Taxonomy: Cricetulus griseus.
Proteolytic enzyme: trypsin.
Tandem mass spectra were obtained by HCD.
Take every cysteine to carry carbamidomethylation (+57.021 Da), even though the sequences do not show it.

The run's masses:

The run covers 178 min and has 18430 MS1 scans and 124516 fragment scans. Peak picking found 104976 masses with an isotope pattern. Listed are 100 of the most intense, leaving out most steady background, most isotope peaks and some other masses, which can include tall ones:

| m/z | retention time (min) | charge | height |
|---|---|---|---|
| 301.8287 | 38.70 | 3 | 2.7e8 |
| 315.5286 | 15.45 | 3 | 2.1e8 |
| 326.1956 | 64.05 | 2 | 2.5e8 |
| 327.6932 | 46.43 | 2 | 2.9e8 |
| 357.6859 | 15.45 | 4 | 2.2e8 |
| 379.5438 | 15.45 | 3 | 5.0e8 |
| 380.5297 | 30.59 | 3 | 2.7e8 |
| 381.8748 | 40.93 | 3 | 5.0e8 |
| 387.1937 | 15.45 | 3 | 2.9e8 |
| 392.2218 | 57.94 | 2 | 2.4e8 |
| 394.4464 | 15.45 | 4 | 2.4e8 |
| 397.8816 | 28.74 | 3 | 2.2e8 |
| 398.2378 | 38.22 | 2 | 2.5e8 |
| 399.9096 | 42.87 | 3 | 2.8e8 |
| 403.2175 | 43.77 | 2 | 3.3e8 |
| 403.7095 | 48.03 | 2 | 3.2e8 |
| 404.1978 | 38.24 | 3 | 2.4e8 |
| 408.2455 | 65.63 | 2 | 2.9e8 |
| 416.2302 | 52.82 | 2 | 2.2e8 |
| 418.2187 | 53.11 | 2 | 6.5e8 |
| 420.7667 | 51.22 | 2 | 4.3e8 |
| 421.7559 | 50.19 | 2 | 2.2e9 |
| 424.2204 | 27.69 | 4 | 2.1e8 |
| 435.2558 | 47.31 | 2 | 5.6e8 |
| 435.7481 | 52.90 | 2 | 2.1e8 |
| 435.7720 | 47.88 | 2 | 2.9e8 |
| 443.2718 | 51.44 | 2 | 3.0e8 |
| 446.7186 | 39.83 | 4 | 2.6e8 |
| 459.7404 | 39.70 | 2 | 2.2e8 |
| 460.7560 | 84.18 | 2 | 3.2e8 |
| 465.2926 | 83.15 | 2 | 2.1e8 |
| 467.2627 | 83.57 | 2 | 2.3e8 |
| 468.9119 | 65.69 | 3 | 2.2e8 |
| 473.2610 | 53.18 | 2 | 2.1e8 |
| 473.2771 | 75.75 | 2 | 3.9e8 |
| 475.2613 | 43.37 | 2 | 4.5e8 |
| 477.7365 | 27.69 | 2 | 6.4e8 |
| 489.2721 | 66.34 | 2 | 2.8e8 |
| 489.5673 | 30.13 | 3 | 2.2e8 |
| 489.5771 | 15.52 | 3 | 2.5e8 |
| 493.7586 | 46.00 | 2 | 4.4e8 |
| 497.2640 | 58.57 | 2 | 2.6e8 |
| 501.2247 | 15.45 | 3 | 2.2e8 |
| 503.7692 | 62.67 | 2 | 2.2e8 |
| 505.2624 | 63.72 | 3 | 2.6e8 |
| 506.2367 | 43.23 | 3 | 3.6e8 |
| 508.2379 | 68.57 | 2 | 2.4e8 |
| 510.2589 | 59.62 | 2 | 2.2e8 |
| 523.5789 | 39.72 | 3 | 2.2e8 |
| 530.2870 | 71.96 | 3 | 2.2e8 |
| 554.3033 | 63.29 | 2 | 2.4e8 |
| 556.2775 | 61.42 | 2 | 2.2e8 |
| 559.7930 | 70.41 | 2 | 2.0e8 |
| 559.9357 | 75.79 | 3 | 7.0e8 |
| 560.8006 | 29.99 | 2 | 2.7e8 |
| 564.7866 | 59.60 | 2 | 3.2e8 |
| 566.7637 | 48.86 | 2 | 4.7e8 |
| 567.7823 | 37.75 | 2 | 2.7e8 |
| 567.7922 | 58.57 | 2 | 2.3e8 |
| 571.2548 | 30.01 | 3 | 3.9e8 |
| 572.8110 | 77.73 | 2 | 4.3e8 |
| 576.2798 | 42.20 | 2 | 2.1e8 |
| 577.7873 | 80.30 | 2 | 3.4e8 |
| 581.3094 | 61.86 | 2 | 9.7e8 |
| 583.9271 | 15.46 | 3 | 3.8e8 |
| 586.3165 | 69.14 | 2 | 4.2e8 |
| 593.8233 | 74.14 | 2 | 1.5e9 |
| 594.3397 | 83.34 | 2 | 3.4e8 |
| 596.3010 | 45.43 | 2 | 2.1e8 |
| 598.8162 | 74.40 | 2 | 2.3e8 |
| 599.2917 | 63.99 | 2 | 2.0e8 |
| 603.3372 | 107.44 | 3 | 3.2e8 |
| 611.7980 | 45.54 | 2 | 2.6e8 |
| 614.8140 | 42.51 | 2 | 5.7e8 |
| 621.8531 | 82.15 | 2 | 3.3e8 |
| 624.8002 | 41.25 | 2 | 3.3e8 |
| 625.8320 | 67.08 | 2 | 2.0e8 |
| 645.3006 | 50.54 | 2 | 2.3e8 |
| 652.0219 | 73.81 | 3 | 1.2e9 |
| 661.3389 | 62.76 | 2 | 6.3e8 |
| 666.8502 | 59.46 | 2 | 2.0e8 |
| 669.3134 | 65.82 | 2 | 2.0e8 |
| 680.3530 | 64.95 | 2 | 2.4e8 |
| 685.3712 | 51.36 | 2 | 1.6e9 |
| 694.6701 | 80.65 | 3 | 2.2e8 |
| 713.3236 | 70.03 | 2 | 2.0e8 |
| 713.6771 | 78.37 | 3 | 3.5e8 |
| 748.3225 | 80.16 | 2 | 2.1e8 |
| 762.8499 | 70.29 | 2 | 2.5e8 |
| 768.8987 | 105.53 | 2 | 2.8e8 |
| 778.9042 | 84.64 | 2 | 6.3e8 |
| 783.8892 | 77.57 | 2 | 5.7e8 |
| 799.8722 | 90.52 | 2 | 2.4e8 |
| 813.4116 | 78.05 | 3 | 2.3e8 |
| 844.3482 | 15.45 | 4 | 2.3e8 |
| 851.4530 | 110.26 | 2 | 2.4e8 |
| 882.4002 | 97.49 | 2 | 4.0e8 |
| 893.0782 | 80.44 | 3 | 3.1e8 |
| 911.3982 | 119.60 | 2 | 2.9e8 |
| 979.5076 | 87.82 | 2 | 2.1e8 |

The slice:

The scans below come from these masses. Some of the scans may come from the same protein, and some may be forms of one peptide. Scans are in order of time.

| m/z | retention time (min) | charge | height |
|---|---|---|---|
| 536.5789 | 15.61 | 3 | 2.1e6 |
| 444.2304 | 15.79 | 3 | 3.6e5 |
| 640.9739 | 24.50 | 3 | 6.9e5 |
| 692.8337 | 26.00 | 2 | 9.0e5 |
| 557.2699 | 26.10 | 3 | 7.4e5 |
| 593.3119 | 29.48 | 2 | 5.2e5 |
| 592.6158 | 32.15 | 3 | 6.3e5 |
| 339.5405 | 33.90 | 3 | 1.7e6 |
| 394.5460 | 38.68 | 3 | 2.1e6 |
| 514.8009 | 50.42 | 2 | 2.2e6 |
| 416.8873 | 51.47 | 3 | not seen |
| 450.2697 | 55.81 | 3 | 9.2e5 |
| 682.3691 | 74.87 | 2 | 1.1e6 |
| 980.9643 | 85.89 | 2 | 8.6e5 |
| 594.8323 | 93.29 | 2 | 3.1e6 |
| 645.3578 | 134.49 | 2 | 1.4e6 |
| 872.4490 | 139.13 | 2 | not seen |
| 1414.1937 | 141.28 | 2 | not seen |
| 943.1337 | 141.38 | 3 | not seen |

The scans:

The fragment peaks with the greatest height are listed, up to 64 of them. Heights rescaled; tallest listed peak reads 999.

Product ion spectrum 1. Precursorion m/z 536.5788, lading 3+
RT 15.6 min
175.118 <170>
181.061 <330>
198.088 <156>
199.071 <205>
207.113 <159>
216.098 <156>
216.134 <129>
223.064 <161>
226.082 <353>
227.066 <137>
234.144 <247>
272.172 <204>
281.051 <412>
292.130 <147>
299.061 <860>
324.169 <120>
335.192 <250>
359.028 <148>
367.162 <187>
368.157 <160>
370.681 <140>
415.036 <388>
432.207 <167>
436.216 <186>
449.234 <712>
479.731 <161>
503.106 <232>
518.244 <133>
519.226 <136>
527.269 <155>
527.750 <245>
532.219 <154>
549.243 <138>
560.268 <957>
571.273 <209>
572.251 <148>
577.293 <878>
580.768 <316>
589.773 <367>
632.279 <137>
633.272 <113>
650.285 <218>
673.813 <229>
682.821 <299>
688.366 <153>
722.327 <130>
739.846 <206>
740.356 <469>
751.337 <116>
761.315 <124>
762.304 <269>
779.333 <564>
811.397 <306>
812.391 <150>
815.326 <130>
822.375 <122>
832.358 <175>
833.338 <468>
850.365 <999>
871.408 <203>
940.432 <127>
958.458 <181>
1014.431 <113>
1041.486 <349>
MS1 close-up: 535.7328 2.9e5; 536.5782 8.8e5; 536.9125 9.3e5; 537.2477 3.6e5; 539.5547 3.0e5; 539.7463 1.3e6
Fragment assignments:
y_2 234.144
y_3 335.192
y_4 449.234
y_5 577.293
y_6 740.356
y_6++ 370.681
y_7 811.397
y_8 940.432
y_9 1041.486
y_10++ 589.773
y_12++ 682.821
y_13++ 739.846
y_2-H2O 216.134
y_4-NH3 432.207
y_5-NH3 560.268
y_10-H2O++ 580.768
y_12-H2O++ 673.813
b_2-H2O 226.082
b_2-NH3 227.066
b_5-H2O 549.243
b_6-H2O 650.285
b_7-H2O 779.333
b_8-H2O 850.365
a_2 216.098
int(YQ) 292.130
int(HTE) 368.157
Peptide: ENSVHTEAYQNTSK
Probability: 99%
Protein: Ribosome quality control complex subunit NEMF (LOC100771080, A0A8C2MHG6)

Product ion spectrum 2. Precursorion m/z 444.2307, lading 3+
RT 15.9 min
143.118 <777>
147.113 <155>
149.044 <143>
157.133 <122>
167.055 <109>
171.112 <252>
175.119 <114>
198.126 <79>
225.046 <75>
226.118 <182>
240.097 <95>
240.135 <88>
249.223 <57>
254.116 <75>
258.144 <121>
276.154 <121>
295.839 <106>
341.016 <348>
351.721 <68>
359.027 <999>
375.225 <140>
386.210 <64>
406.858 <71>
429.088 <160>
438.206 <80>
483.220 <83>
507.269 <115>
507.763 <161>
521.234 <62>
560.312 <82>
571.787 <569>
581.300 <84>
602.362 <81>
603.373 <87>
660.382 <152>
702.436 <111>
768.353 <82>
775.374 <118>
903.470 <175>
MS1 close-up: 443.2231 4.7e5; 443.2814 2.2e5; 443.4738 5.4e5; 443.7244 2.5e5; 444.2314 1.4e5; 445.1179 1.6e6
Fragment assignments:
y_1 147.113
y_2 276.154
y_3 375.225
y_7 775.374
y_8 903.470
b_2 171.112
y_2-H2O 258.144
y_9-H2O++ 507.269
y_9-NH3++ 507.763
y_10-H2O++ 571.787
b_7-H2O 768.353
a_2 143.118
Peptide: AVEQKDDAVVEK
Probability: 99%
Protein: Microtubule-associated protein 1A (Map1a, A0A9J7G8Z0)

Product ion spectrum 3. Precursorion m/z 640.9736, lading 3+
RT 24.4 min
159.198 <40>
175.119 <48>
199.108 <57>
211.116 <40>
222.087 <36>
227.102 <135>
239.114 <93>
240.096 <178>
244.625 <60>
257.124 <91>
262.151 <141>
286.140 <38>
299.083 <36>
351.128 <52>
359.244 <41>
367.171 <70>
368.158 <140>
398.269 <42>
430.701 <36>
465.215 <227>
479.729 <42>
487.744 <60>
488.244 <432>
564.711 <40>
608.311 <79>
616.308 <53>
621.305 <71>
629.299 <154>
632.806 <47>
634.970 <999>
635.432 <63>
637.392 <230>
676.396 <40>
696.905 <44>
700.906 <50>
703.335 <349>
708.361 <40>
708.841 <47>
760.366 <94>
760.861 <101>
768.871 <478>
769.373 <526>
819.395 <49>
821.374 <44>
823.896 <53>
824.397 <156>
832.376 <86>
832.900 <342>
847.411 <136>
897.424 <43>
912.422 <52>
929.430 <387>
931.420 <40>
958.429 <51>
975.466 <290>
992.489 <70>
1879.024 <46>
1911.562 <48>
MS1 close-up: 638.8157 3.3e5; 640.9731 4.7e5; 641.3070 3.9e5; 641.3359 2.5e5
Fragment assignments:
y_1 175.119
y_2 262.151
y_4 488.244
y_4++ 244.625
y_5 616.308
y_6 703.335
y_7 832.376
y_8 929.430
y_8++ 465.215
y_13++ 768.871
y_14++ 832.900
b_2 257.124
b_8 992.489
y_13-NH3++ 760.366
y_14-H2O++ 823.896
y_14-NH3++ 824.397
b_2-H2O 239.114
b_2-NH3 240.096
b_3-H2O 367.171
b_3-NH3 368.158
b_5-NH3 621.305
b_7-NH3 847.411
b_8-NH3 975.466
b_8-H2O++ 487.744
b_14-H2O++ 821.374
p-H2O+++ 634.970
int(PE-CO) 199.108
int(PE) 227.102
int(PRPEQ) 608.311
y_13-NH3++ 13C 760.861
y_13++ 13C 769.373
Peptide: QQQPRPEQPESQPESR
Probability: 99%
Protein: Zinc finger protein 512 (Znf512, A0A9J7GC14)

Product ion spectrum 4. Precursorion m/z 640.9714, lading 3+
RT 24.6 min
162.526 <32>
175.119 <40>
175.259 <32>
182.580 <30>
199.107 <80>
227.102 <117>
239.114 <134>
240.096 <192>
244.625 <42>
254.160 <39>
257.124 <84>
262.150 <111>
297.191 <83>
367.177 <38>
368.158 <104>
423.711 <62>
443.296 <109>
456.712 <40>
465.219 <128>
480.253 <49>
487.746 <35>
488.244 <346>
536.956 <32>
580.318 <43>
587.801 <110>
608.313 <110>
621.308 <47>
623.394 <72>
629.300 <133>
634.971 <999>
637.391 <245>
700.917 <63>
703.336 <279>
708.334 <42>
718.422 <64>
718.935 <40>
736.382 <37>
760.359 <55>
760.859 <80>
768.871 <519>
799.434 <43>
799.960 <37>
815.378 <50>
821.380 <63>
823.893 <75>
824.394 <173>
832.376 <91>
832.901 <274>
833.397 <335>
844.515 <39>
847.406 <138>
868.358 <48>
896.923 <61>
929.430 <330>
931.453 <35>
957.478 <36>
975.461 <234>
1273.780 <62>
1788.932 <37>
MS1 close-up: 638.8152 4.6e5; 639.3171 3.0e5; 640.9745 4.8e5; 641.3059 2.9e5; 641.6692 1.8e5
Same precursor as scan 3 and at about the same time. The peaks in common include that scan's y_4, y_4++, y_6, y_7, y_8, y_8++, y_13++ and y_14++.
Fragment assignments:
y_1 175.119
y_2 262.150
y_4 488.244
y_4++ 244.625
y_6 703.336
y_7 832.376
y_8 929.430
y_8++ 465.219
y_13++ 768.871
y_14++ 832.901
y_15++ 896.923
b_2 257.124
y_13-NH3++ 760.359
y_14-H2O++ 823.893
y_14-NH3++ 824.394
b_2-H2O 239.114
b_2-NH3 240.096
b_3-NH3 368.158
b_5-NH3 621.308
b_7-NH3 847.406
b_7-H2O++ 423.711
b_8-NH3 975.461
b_8-H2O++ 487.746
b_12-H2O++ 708.334
b_14-H2O++ 821.380
p-H2O+++ 634.971
int(PE-CO) 199.107
int(PE) 227.102
int(PR) 254.160
int(PRPE) 480.253
int(PRPEQ) 608.313
y_13-NH3++ 13C 760.859
y_14++ 13C 833.397
Peptide: QQQPRPEQPESQPESR
Probability: 99%
Protein: Zinc finger protein 512 (Znf512, A0A9J7GC14)

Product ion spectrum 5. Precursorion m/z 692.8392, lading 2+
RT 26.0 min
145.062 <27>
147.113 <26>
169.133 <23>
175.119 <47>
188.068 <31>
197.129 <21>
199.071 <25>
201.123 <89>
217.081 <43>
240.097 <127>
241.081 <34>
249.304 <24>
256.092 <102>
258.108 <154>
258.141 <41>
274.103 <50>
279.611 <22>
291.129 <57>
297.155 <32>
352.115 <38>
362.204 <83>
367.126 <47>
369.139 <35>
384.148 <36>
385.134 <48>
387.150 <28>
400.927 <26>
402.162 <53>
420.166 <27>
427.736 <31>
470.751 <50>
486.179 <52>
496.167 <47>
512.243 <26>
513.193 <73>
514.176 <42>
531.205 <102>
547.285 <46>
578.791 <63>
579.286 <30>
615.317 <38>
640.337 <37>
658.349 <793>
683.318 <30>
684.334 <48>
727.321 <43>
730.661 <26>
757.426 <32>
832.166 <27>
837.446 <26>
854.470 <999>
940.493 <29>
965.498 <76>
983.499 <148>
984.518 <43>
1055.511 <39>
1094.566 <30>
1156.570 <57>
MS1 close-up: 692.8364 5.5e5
Fragment assignments:
y_1 147.113
y_3 362.204
y_6 658.349
y_7 757.426
y_8 854.470
y_8++ 427.736
y_9 983.499
b_2 145.062
b_3 274.103
b_4 402.162
b_5 531.205
b_7 727.321
y_2-NH3 258.141
y_6-H2O 640.337
y_8-NH3 837.446
y_9-H2O 965.498
y_10-NH3 1094.566
y_10-H2O++ 547.285
b_3-H2O 256.092
b_4-H2O 384.148
b_4-NH3 385.134
b_5-H2O 513.193
b_5-NH3 514.176
p-NH3++ 684.334
int(PV-CO) 169.133
int(PV) 197.129
int(SE-H2O) 199.071
int(SE) 217.081
int(EQ-H2O) 240.097
int(EQ) 258.108
int(PAQ) 297.155
int(EQE-H2O) 369.139
int(EQE) 387.150
int(PAQSQ) 512.243
Peptide: GSEQEPVPAQSQK
Probability: 99%
Protein: Zinc finger protein 512 (Znf512, A0A9J7GC14)

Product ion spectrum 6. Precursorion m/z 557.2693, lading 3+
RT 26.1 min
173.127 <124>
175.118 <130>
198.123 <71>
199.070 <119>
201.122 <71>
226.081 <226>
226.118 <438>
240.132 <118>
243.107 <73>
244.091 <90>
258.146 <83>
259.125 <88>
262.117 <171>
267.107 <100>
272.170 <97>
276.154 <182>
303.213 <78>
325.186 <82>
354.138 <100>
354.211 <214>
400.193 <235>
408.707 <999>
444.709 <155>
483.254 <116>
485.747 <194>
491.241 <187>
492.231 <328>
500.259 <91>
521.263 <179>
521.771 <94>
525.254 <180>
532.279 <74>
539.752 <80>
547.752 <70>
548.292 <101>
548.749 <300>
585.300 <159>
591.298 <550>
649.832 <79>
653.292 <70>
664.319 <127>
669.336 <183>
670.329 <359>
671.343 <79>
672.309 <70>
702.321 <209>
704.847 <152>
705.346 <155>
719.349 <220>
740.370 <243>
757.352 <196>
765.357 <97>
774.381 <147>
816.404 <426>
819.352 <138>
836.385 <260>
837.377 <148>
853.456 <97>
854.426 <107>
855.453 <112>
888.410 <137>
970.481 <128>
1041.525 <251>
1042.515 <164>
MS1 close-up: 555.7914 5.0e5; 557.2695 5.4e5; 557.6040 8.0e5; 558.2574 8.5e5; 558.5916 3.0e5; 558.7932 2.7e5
Fragment assignments:
y_2 276.154
y_4 492.231
y_5 591.298
y_6 719.349
y_7 816.404
y_7++ 408.707
y_10 1041.525
y_10++ 521.263
y_11++ 585.300
y_12++ 649.832
b_2 244.091
y_2-H2O 258.146
y_2-NH3 259.125
y_6-NH3 702.321
y_7-NH3++ 400.193
y_13-H2O++ 704.847
y_13-NH3++ 705.346
b_2-H2O 226.081
b_3-H2O 354.138
b_7-H2O 765.357
b_8-H2O 836.385
b_8-NH3 837.377
int(PQ-CO) 198.123
int(PQ) 226.118
int(NQ) 243.107
int(PQV) 325.186
int(KPGA) 354.211
int(QEKP) 483.254
Peptide: ENQEKPGAPQVSEEK
Probability: 99%
Protein: Protein GPR108 (Gpr108, G3HCL7)

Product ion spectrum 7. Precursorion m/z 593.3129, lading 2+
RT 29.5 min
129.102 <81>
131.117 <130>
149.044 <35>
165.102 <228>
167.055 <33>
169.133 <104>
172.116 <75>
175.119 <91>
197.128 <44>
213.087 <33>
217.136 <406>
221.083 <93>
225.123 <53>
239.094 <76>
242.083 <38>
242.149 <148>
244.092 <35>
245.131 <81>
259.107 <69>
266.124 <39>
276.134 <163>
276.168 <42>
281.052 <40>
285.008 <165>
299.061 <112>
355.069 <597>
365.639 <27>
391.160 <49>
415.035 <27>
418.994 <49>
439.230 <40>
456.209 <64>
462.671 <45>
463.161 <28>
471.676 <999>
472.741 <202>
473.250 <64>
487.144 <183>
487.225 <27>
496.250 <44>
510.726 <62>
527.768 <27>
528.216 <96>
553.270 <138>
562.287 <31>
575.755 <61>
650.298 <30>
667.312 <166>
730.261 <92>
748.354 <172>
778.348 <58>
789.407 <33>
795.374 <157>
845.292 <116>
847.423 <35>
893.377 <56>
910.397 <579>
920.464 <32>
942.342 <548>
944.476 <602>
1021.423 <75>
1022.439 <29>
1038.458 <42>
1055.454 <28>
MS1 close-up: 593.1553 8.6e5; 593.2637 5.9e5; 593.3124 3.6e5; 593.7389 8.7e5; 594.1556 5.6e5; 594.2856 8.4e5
Fragment assignments:
y_1 175.119
y_2 276.168
y_6 748.354
y_7 847.423
y_8 944.476
y_8++ 472.741
b_2 242.149
y_9-H2O++ 527.768
b_2-NH3 225.123
Peptide: LQPVSEQQTR
Probability: 99%
Protein: A-kinase anchor protein 9 isoform X13 (Akap9, A0A9J7F564)
Another precursor seems to contribute: FQDQNGGYTR [z=2] - b_2 276.134, b_3 391.160, y_3 439.230, y_4 496.250, y_5 553.270, y_6 667.312, y_7 795.374, y_8 910.397, y_9 1038.458

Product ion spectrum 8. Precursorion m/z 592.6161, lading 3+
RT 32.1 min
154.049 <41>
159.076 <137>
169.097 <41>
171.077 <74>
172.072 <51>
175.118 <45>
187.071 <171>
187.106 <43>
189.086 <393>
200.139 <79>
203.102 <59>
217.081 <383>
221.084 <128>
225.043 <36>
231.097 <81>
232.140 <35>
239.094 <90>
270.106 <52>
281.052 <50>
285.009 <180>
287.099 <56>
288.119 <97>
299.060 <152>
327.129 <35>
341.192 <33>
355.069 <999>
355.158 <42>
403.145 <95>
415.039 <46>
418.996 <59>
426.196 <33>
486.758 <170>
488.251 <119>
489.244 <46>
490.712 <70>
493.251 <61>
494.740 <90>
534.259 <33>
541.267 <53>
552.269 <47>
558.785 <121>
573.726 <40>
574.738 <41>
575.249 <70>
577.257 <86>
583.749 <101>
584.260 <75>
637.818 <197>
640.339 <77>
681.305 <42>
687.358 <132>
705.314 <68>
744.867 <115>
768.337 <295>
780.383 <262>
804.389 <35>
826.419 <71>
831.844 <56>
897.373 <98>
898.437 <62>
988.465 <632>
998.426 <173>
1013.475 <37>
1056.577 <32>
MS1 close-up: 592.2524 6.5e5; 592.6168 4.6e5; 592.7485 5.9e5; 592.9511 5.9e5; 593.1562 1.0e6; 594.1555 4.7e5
Fragment assignments:
y_1 175.118
y_2 232.140
y_5 577.257
y_6 705.314
y_7 804.389
y_9 988.465
y_9++ 494.740
y_10++ 558.785
y_12++ 637.818
y_13++ 687.358
y_14++ 744.867
y_15++ 780.383
b_2 217.081
b_3 288.119
b_4 403.145
b_3-H2O 270.106
a_2 189.086
Peptide: SEADVSAKPSVQEESGR
Probability: 99%
Protein: A-kinase anchor protein 9 isoform X13 (Akap9, A0A9J7F564)

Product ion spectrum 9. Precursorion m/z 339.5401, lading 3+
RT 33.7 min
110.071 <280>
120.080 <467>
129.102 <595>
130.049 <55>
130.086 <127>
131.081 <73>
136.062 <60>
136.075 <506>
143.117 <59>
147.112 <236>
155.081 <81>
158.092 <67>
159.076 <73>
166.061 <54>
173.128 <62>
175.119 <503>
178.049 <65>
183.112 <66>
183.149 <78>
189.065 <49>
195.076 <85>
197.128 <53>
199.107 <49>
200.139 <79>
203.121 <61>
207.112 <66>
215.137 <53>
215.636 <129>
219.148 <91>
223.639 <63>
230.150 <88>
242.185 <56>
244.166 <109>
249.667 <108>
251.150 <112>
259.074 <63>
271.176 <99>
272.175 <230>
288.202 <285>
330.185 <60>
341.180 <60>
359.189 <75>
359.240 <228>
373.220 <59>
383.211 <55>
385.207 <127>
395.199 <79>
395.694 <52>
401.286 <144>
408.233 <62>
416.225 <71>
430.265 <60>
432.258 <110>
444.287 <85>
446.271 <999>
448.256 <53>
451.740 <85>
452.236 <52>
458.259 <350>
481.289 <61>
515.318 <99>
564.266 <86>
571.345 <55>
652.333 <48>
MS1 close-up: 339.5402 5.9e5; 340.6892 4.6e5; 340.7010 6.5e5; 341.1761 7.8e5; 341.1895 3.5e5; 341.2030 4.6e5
Fragment assignments:
y_1 175.119
y_2 288.202
y_3 359.240
y_4 446.271
y_4++ 223.639
b_2 230.150
b_3 359.189
b_4 458.259
b_5 571.345
y_1-NH3 158.092
y_2-NH3 271.176
b_3-H2O 341.180
a_4 430.265
Peptide: TKEVISAIR
Probability: 99%
Protein: Squalene synthase (Fdft1, G3H0L7)

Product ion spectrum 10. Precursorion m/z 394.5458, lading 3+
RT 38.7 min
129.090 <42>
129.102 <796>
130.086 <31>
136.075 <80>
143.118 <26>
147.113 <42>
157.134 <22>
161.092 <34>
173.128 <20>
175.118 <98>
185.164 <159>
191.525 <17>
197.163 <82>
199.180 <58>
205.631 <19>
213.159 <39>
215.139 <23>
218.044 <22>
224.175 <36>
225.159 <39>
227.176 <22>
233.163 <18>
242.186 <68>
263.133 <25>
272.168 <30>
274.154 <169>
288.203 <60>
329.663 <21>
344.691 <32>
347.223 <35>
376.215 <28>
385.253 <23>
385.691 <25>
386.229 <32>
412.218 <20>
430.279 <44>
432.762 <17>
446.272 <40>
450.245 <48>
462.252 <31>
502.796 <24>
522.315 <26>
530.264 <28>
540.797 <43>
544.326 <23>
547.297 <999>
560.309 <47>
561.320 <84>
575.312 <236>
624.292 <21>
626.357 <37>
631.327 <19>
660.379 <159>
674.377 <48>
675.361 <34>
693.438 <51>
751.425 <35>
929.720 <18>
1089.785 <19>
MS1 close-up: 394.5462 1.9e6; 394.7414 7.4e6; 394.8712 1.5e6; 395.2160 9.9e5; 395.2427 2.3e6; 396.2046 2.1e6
Fragment assignments:
y_1 175.118
y_2 272.168
y_3 385.253
y_4 522.315
y_6 751.425
y_6++ 376.215
y_7++ 432.762
y_9++ 540.797
a_2 161.092
Peptide: TSEITQHLPR
Probability: 90%
Protein: Tyrosine-protein phosphatase non-receptor type 9 (Ptpn9, A0A9J7FZS5)

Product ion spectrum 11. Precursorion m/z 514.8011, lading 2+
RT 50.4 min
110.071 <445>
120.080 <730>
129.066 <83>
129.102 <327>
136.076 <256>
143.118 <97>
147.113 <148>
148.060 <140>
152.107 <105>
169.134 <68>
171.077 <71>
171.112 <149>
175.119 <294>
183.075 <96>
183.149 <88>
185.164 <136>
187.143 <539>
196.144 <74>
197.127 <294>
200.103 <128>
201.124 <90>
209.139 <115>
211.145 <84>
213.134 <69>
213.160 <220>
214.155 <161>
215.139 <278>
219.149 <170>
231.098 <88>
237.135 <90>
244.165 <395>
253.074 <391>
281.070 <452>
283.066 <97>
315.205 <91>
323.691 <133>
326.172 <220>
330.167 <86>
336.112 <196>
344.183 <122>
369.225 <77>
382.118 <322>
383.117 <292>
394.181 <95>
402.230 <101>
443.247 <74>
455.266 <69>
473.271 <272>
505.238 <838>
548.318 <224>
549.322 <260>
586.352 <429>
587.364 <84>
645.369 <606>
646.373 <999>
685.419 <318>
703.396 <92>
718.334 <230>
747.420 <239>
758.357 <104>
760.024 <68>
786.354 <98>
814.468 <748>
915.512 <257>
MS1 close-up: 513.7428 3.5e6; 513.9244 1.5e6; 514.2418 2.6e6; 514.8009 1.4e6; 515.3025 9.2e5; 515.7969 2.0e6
Fragment assignments:
y_1 147.113
y_2 244.165
y_3 315.205
y_4 402.230
y_5 473.271
y_5++ 237.135
y_6 586.352
y_7 685.419
y_8 814.468
y_9 915.512
b_2 215.139
b_3 344.183
b_4 443.247
y_1-H2O 129.102
y_5-H2O 455.266
b_2-H2O 197.127
b_3-H2O 326.172
a_2 187.143
int(TEV) 330.167
Peptide: LTEVIASAPK
Probability: 99%
Protein: Ribosome quality control complex subunit NEMF (LOC100771080, A0A8C2MHG6)

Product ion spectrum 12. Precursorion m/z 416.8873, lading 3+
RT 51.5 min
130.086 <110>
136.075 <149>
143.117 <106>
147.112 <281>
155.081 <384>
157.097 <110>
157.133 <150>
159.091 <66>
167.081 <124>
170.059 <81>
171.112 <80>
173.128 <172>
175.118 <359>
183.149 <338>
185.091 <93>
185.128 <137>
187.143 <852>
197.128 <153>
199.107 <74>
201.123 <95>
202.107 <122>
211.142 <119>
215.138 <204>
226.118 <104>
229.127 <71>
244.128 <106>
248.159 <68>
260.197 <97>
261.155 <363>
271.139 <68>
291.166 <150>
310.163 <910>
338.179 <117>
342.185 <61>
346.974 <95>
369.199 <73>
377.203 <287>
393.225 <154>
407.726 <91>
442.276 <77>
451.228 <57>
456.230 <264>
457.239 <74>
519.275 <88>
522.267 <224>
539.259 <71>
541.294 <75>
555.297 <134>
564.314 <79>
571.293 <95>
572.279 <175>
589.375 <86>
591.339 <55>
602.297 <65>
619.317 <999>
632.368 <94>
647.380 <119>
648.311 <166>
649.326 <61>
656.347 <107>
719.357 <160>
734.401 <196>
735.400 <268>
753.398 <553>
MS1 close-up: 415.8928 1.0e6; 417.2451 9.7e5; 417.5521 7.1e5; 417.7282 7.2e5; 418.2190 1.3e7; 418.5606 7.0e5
Fragment assignments:
y_1 175.118
y_3 369.199
y_4 456.230
y_5 555.297
y_6 656.347
y_7 753.398
y_7++ 377.203
b_2 155.081
int(VSG-H2O) 226.118
int(VSG) 244.128
int(MPL) 342.185
Peptide: GPMPLPTVSGHR
Probability: 99%
Protein: Microtubule-associated protein 1A (Map1a, A0A9J7G8Z0)

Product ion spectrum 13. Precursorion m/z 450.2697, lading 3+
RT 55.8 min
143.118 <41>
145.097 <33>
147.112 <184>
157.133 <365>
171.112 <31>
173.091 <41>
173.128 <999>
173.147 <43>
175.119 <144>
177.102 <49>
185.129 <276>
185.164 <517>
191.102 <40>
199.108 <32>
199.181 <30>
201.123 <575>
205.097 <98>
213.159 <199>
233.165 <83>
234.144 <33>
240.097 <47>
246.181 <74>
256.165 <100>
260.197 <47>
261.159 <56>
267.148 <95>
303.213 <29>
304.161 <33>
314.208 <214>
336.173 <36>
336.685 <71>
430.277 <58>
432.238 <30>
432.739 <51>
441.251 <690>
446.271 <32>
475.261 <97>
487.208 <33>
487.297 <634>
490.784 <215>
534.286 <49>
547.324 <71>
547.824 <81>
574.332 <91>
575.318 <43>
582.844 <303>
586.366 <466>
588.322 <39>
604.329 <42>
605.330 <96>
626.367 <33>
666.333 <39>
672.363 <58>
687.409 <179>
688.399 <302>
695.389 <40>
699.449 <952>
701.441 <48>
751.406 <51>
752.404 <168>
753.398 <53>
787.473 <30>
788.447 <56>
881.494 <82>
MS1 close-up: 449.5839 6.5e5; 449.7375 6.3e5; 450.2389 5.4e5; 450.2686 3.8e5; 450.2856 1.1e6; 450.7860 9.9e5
Fragment assignments:
y_1 175.119
y_5 626.367
y_8 881.494
y_8++ 441.251
y_9++ 490.784
y_10++ 547.324
y_11++ 582.844
b_2 185.129
b_3 256.165
y_8-NH3++ 432.739
y_11-NH3++ 574.332
a_2 157.133
y_10++ 13C 547.824
Peptide: ALALVPGTPTRPR
Probability: 98%
Protein: Microtubule-associated protein 1A (Map1a, A0A9J7G8Z0)

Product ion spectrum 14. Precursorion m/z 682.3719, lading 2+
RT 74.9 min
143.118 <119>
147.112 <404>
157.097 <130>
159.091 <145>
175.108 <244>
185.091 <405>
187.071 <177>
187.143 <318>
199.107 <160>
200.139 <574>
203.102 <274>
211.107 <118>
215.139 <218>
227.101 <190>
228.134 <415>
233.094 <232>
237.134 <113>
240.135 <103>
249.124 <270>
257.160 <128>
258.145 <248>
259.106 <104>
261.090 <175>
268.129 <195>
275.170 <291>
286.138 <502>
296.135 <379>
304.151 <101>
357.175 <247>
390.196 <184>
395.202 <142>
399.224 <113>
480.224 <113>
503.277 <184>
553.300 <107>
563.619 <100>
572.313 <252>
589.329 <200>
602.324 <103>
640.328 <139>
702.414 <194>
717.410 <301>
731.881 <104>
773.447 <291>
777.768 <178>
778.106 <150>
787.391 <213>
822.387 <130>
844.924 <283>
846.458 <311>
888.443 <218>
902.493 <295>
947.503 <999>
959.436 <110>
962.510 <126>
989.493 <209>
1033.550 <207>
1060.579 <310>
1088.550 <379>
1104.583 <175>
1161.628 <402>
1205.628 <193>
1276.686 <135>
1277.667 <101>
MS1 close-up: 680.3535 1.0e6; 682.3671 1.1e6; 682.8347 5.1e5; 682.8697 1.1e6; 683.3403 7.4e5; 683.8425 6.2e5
Fragment assignments:
y_1 147.112
y_2 275.170
y_3 390.196
y_4 503.277
y_6 717.410
y_7 846.458
y_8 947.503
y_9 1060.579
y_10 1161.628
b_2 203.102
b_3 304.151
y_2-H2O 257.160
y_2-NH3 258.145
y_10-H2O++ 572.313
b_2-H2O 185.091
b_3-H2O 286.138
b_4-H2O 399.224
a_2 175.108
Peptide: TTTLTETILDQK
Probability: 90%
Protein: Microtubule-associated protein 1A (Map1a, A0A9J7G8Z0)
Another precursor seems to contribute: NLEPEWATAATEVKEQTK [z=3] - b_2 228.134, b_3 357.175, y_8 962.510, y_9 1033.550, y_10 1104.583, y_11 1205.628

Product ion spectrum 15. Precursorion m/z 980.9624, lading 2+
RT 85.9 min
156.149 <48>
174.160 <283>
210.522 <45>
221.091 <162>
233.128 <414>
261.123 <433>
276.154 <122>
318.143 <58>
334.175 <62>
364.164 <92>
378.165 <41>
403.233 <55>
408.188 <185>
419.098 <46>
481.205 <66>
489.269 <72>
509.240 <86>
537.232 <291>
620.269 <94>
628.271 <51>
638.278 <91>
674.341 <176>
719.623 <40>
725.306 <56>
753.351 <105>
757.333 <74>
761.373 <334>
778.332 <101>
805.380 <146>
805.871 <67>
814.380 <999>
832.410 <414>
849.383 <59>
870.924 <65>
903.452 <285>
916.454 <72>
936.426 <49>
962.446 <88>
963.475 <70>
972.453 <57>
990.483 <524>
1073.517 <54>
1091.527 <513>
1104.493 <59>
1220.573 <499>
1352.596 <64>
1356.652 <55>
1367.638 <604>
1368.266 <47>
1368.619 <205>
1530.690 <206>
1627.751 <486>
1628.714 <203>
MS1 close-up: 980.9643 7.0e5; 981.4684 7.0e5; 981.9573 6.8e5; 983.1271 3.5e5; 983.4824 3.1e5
Fragment assignments:
y_2 276.154
y_4 489.269
y_6 674.341
y_7 761.373
y_8 832.410
y_9 903.452
y_10 990.483
y_11 1091.527
y_12 1220.573
y_13 1367.638
y_14 1530.690
y_15 1627.751
y_15++ 814.380
y_16++ 870.924
b_2 221.091
b_3 334.175
y_11-H2O 1073.517
y_14-NH3++ 757.333
y_15-H2O++ 805.380
y_15-NH3++ 805.871
p-NH3++ 972.453
int(PY-CO) 233.128
int(PY) 261.123
int(FET) 378.165
int(PYF) 408.188
int(PYFE) 537.232
int(PYFET) 638.278
int(PYFETS) 725.306
Peptide: YGIPYFETSAASGQNVEK
Probability: 99%
Protein: small monomeric GTPase (Rab27b, A0A8C2LIB5)

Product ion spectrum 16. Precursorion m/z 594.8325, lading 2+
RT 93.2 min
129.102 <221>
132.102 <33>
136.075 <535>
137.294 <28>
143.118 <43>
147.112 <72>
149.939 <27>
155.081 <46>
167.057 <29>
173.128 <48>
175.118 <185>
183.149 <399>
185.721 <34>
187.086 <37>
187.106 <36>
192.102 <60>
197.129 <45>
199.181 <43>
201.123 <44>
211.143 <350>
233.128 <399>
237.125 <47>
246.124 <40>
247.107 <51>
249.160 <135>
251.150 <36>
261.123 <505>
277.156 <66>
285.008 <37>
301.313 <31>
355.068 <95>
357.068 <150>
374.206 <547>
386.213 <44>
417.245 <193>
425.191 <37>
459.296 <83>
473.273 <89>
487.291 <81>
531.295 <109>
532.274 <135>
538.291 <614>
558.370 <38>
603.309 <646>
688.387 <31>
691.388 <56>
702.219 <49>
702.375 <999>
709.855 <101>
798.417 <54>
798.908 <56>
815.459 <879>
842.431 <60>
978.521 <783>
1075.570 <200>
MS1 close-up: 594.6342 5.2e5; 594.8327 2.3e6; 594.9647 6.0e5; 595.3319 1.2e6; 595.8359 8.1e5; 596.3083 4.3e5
Fragment assignments:
y_1 175.118
y_3 417.245
y_4 532.274
y_5 603.309
y_6 702.375
y_7 815.459
y_8 978.521
y_9 1075.570
y_9++ 538.291
b_2 211.143
b_3 374.206
b_4 487.291
a_2 183.149
a_4 459.296
int(PY-CO) 233.128
int(YL-CO) 249.160
int(PY) 261.123
int(YL) 277.156
int(PYLV) 473.273
immonium Y 136.075
Peptide: LPYLVADLER
Probability: 99%
Protein: Apoptosis-associated speck-like protein containing a CARD (LOC100757158, A0A061IB78)

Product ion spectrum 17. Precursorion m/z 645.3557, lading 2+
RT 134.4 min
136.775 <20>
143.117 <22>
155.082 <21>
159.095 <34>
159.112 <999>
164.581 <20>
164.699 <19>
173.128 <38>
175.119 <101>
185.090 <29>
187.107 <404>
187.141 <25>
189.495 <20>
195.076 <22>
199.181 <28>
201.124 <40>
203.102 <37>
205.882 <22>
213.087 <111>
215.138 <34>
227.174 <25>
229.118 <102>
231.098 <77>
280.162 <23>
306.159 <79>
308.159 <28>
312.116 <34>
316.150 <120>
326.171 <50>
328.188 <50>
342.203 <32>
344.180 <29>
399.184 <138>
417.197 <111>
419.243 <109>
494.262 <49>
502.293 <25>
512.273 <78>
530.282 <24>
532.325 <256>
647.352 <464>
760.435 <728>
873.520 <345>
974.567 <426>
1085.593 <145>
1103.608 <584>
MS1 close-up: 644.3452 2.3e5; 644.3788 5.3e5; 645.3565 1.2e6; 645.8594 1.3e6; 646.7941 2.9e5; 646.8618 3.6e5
Fragment assignments:
y_1 175.119
y_2 306.159
y_3 419.243
y_4 532.325
y_5 647.352
y_6 760.435
y_7 873.520
y_8 974.567
y_9 1103.608
b_2 187.107
b_3 316.150
b_4 417.197
b_5 530.282
y_9-H2O 1085.593
b_4-H2O 399.184
b_5-H2O 512.273
a_2 159.112
int(LL-CO) 199.181
int(VE-CO) 201.124
int(ET-CO) 203.102
int(ET-H2O) 213.087
int(TL) 215.138
int(LL) 227.174
int(VE) 229.118
int(ET) 231.098
int(ETL-H2O) 326.171
int(LLD) 342.203
int(ETL) 344.180
Peptide: SVETLLDLIMR
Probability: 99%
Protein: small monomeric GTPase (Rab27b, A0A8C2LIB5)

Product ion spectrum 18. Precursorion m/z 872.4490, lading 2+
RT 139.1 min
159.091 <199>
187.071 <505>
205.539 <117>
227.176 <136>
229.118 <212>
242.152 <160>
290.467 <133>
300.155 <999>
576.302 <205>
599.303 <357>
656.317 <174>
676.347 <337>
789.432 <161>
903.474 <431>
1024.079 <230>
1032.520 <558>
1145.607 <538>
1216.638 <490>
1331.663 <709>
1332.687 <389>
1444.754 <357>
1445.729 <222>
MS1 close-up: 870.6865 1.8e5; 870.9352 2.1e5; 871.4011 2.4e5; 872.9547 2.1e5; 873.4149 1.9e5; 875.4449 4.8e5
Fragment assignments:
y_6 676.347
y_7 789.432
y_8 903.474
y_9 1032.520
y_10 1145.607
y_11 1216.638
y_12 1331.663
y_13 1444.754
b_2 187.071
b_3 300.155
b_6 599.303
int(IL) 227.176
int(LD) 229.118
Peptide: DAILDALENLTADELK
Probability: 99%
Protein: Apoptosis-associated speck-like protein containing a CARD (LOC100757158, A0A061IB78)

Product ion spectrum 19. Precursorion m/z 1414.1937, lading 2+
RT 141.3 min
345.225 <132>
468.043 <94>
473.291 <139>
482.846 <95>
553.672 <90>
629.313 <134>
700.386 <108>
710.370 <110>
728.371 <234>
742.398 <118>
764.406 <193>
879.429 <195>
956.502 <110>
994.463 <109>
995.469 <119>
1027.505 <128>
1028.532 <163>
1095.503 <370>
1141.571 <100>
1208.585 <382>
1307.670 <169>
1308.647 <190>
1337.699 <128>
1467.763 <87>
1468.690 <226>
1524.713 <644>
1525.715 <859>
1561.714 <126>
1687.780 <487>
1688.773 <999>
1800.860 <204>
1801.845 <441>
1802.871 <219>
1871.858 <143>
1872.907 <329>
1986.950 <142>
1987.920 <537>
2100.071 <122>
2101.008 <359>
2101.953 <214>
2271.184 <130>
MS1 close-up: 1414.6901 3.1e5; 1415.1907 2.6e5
Fragment assignments:
y_3 345.225
y_4 473.291
y_6 764.406
y_7 879.429
y_8 994.463
y_9 1095.503
y_10 1208.585
y_11 1307.670
y_13 1524.713
y_14 1687.780
y_15 1800.860
y_17 1986.950
b_7 728.371
b_9 956.502
b_7-H2O 710.370
a_7 700.386
y_8 13C 995.469
y_13 13C 1525.715
Peptide: VTDIEGLLDALYGCVLTDDQYQAVR
Probability: 99%
Protein: Apoptosis-associated speck-like protein containing a CARD (LOC100757158, A0A061IB78)

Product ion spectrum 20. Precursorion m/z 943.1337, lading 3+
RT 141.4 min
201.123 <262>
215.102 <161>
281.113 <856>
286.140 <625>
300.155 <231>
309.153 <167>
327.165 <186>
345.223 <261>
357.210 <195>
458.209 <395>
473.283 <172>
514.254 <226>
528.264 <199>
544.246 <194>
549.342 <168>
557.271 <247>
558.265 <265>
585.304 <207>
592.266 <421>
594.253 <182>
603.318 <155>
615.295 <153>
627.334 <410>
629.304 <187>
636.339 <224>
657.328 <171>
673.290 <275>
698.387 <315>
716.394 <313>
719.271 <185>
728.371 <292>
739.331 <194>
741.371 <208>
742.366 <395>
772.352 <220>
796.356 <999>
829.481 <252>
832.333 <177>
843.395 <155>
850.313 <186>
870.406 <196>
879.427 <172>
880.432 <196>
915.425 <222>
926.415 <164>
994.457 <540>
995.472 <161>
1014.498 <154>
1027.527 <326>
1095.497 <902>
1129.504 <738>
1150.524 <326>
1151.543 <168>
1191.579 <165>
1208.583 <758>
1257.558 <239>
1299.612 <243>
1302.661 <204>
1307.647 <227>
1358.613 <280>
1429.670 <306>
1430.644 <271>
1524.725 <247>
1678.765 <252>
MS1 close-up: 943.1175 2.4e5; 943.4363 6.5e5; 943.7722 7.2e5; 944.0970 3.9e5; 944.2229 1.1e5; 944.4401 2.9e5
The same neutral mass as scan 19, in a different charge state and at about the same time. Recurring here: that scan's y_3, y_4, y_7, y_8, y_9, y_10, y_11 and y_13.
Fragment assignments:
y_3 345.223
y_4 473.283
y_5 636.339
y_7 879.427
y_8 994.457
y_9 1095.497
y_10 1208.583
y_11 1307.647
y_13 1524.725
b_2 201.123
b_5 558.265
b_6 615.295
b_7 728.371
b_10 1027.527
y_10-NH3 1191.579
int(IEG) 300.155
Peptide: VTDIEGLLDALYGCVLTDDQYQAVR
Probability: 99%
Protein: Apoptosis-associated speck-like protein containing a CARD (LOC100757158, A0A061IB78)
Another precursor seems to contribute: VDAVEIDPSMLEVATQWFGFSQSDR [z=3] - b_2 215.102, b_3 286.140, y_5 592.266, b_6 627.334, y_6 739.331, y_7 796.356, y_9 1129.504, y_10 1257.558, b_12 1299.612, y_11 1358.613

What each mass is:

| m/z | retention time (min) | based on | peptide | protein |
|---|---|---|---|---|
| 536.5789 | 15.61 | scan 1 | ENSVHTEAYQNTSK | Ribosome quality control complex subunit NEMF (A0A8C2MHG6) |
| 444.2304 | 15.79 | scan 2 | AVEQKDDAVVEK | Map1a |
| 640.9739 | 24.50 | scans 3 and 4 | QQQPRPEQPESQPESR | Znf512 |
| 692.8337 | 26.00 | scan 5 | GSEQEPVPAQSQK | Znf512 |
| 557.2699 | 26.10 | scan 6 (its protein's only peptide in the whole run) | ENQEKPGAPQVSEEK | Gpr108 (rests on one peptide) |
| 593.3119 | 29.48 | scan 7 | LQPVSEQQTR | Akap9 |
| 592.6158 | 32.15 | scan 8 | SEADVSAKPSVQEESGR | Akap9 |
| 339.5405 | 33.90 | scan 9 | TKEVISAIR | Fdft1 |
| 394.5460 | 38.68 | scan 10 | TSEITQHLPR | Ptpn9 |
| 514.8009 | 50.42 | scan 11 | LTEVIASAPK | Ribosome quality control complex subunit NEMF (A0A8C2MHG6) |
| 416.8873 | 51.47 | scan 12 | GPMPLPTVSGHR | Map1a |
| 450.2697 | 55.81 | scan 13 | ALALVPGTPTRPR | Map1a |
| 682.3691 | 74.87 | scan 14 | TTTLTETILDQK | Map1a |
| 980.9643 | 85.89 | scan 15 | YGIPYFETSAASGQNVEK | Rab27b |
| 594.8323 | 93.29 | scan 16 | LPYLVADLER | Apoptosis-associated speck-like protein containing a CARD (A0A061IB78) |
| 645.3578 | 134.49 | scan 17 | SVETLLDLIMR | Rab27b |
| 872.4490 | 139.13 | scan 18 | DAILDALENLTADELK | Apoptosis-associated speck-like protein containing a CARD (A0A061IB78) |
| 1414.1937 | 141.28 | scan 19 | VTDIEGLLDALYGCVLTDDQYQAVR | Apoptosis-associated speck-like protein containing a CARD (A0A061IB78) |
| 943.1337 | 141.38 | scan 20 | VTDIEGLLDALYGCVLTDDQYQAVR | Apoptosis-associated speck-like protein containing a CARD (A0A061IB78) |

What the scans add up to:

- Scans 1 and 11: 2 peptides of Ribosome quality control complex subunit NEMF (LOC100771080, A0A8C2MHG6). These scans cover residues 170-179 and 844-857 of its 1073 residues.
- Scans 2, 12, 13 and 14: 4 peptides of Microtubule-associated protein 1A (Map1a, A0A9J7G8Z0). These scans cover residues 748-759, 1802-1813, 1820-1831 and 2414-2426 of its 3015 residues.
- Scans 3, 4 and 5: 2 peptides of Zinc finger protein 512 (Znf512, A0A9J7GC14). These scans cover residues 511-526 and 545-557 of its 570 residues.
- Scans 7 and 8: 2 peptides of A-kinase anchor protein 9 isoform X13 (Akap9, A0A9J7F564). These scans cover residues 1614-1630 and 1940-1949 of its 3715 residues.
- Scans 15 and 17: 2 peptides of small monomeric GTPase (Rab27b, A0A8C2LIB5). These scans cover residues 155-183 of its 218 residues.
- Scans 16, 18, 19 and 20: 3 peptides of Apoptosis-associated speck-like protein containing a CARD (LOC100757158, A0A061IB78). These scans cover residues 4-19, 123-147 and 182-191 of its 192 residues.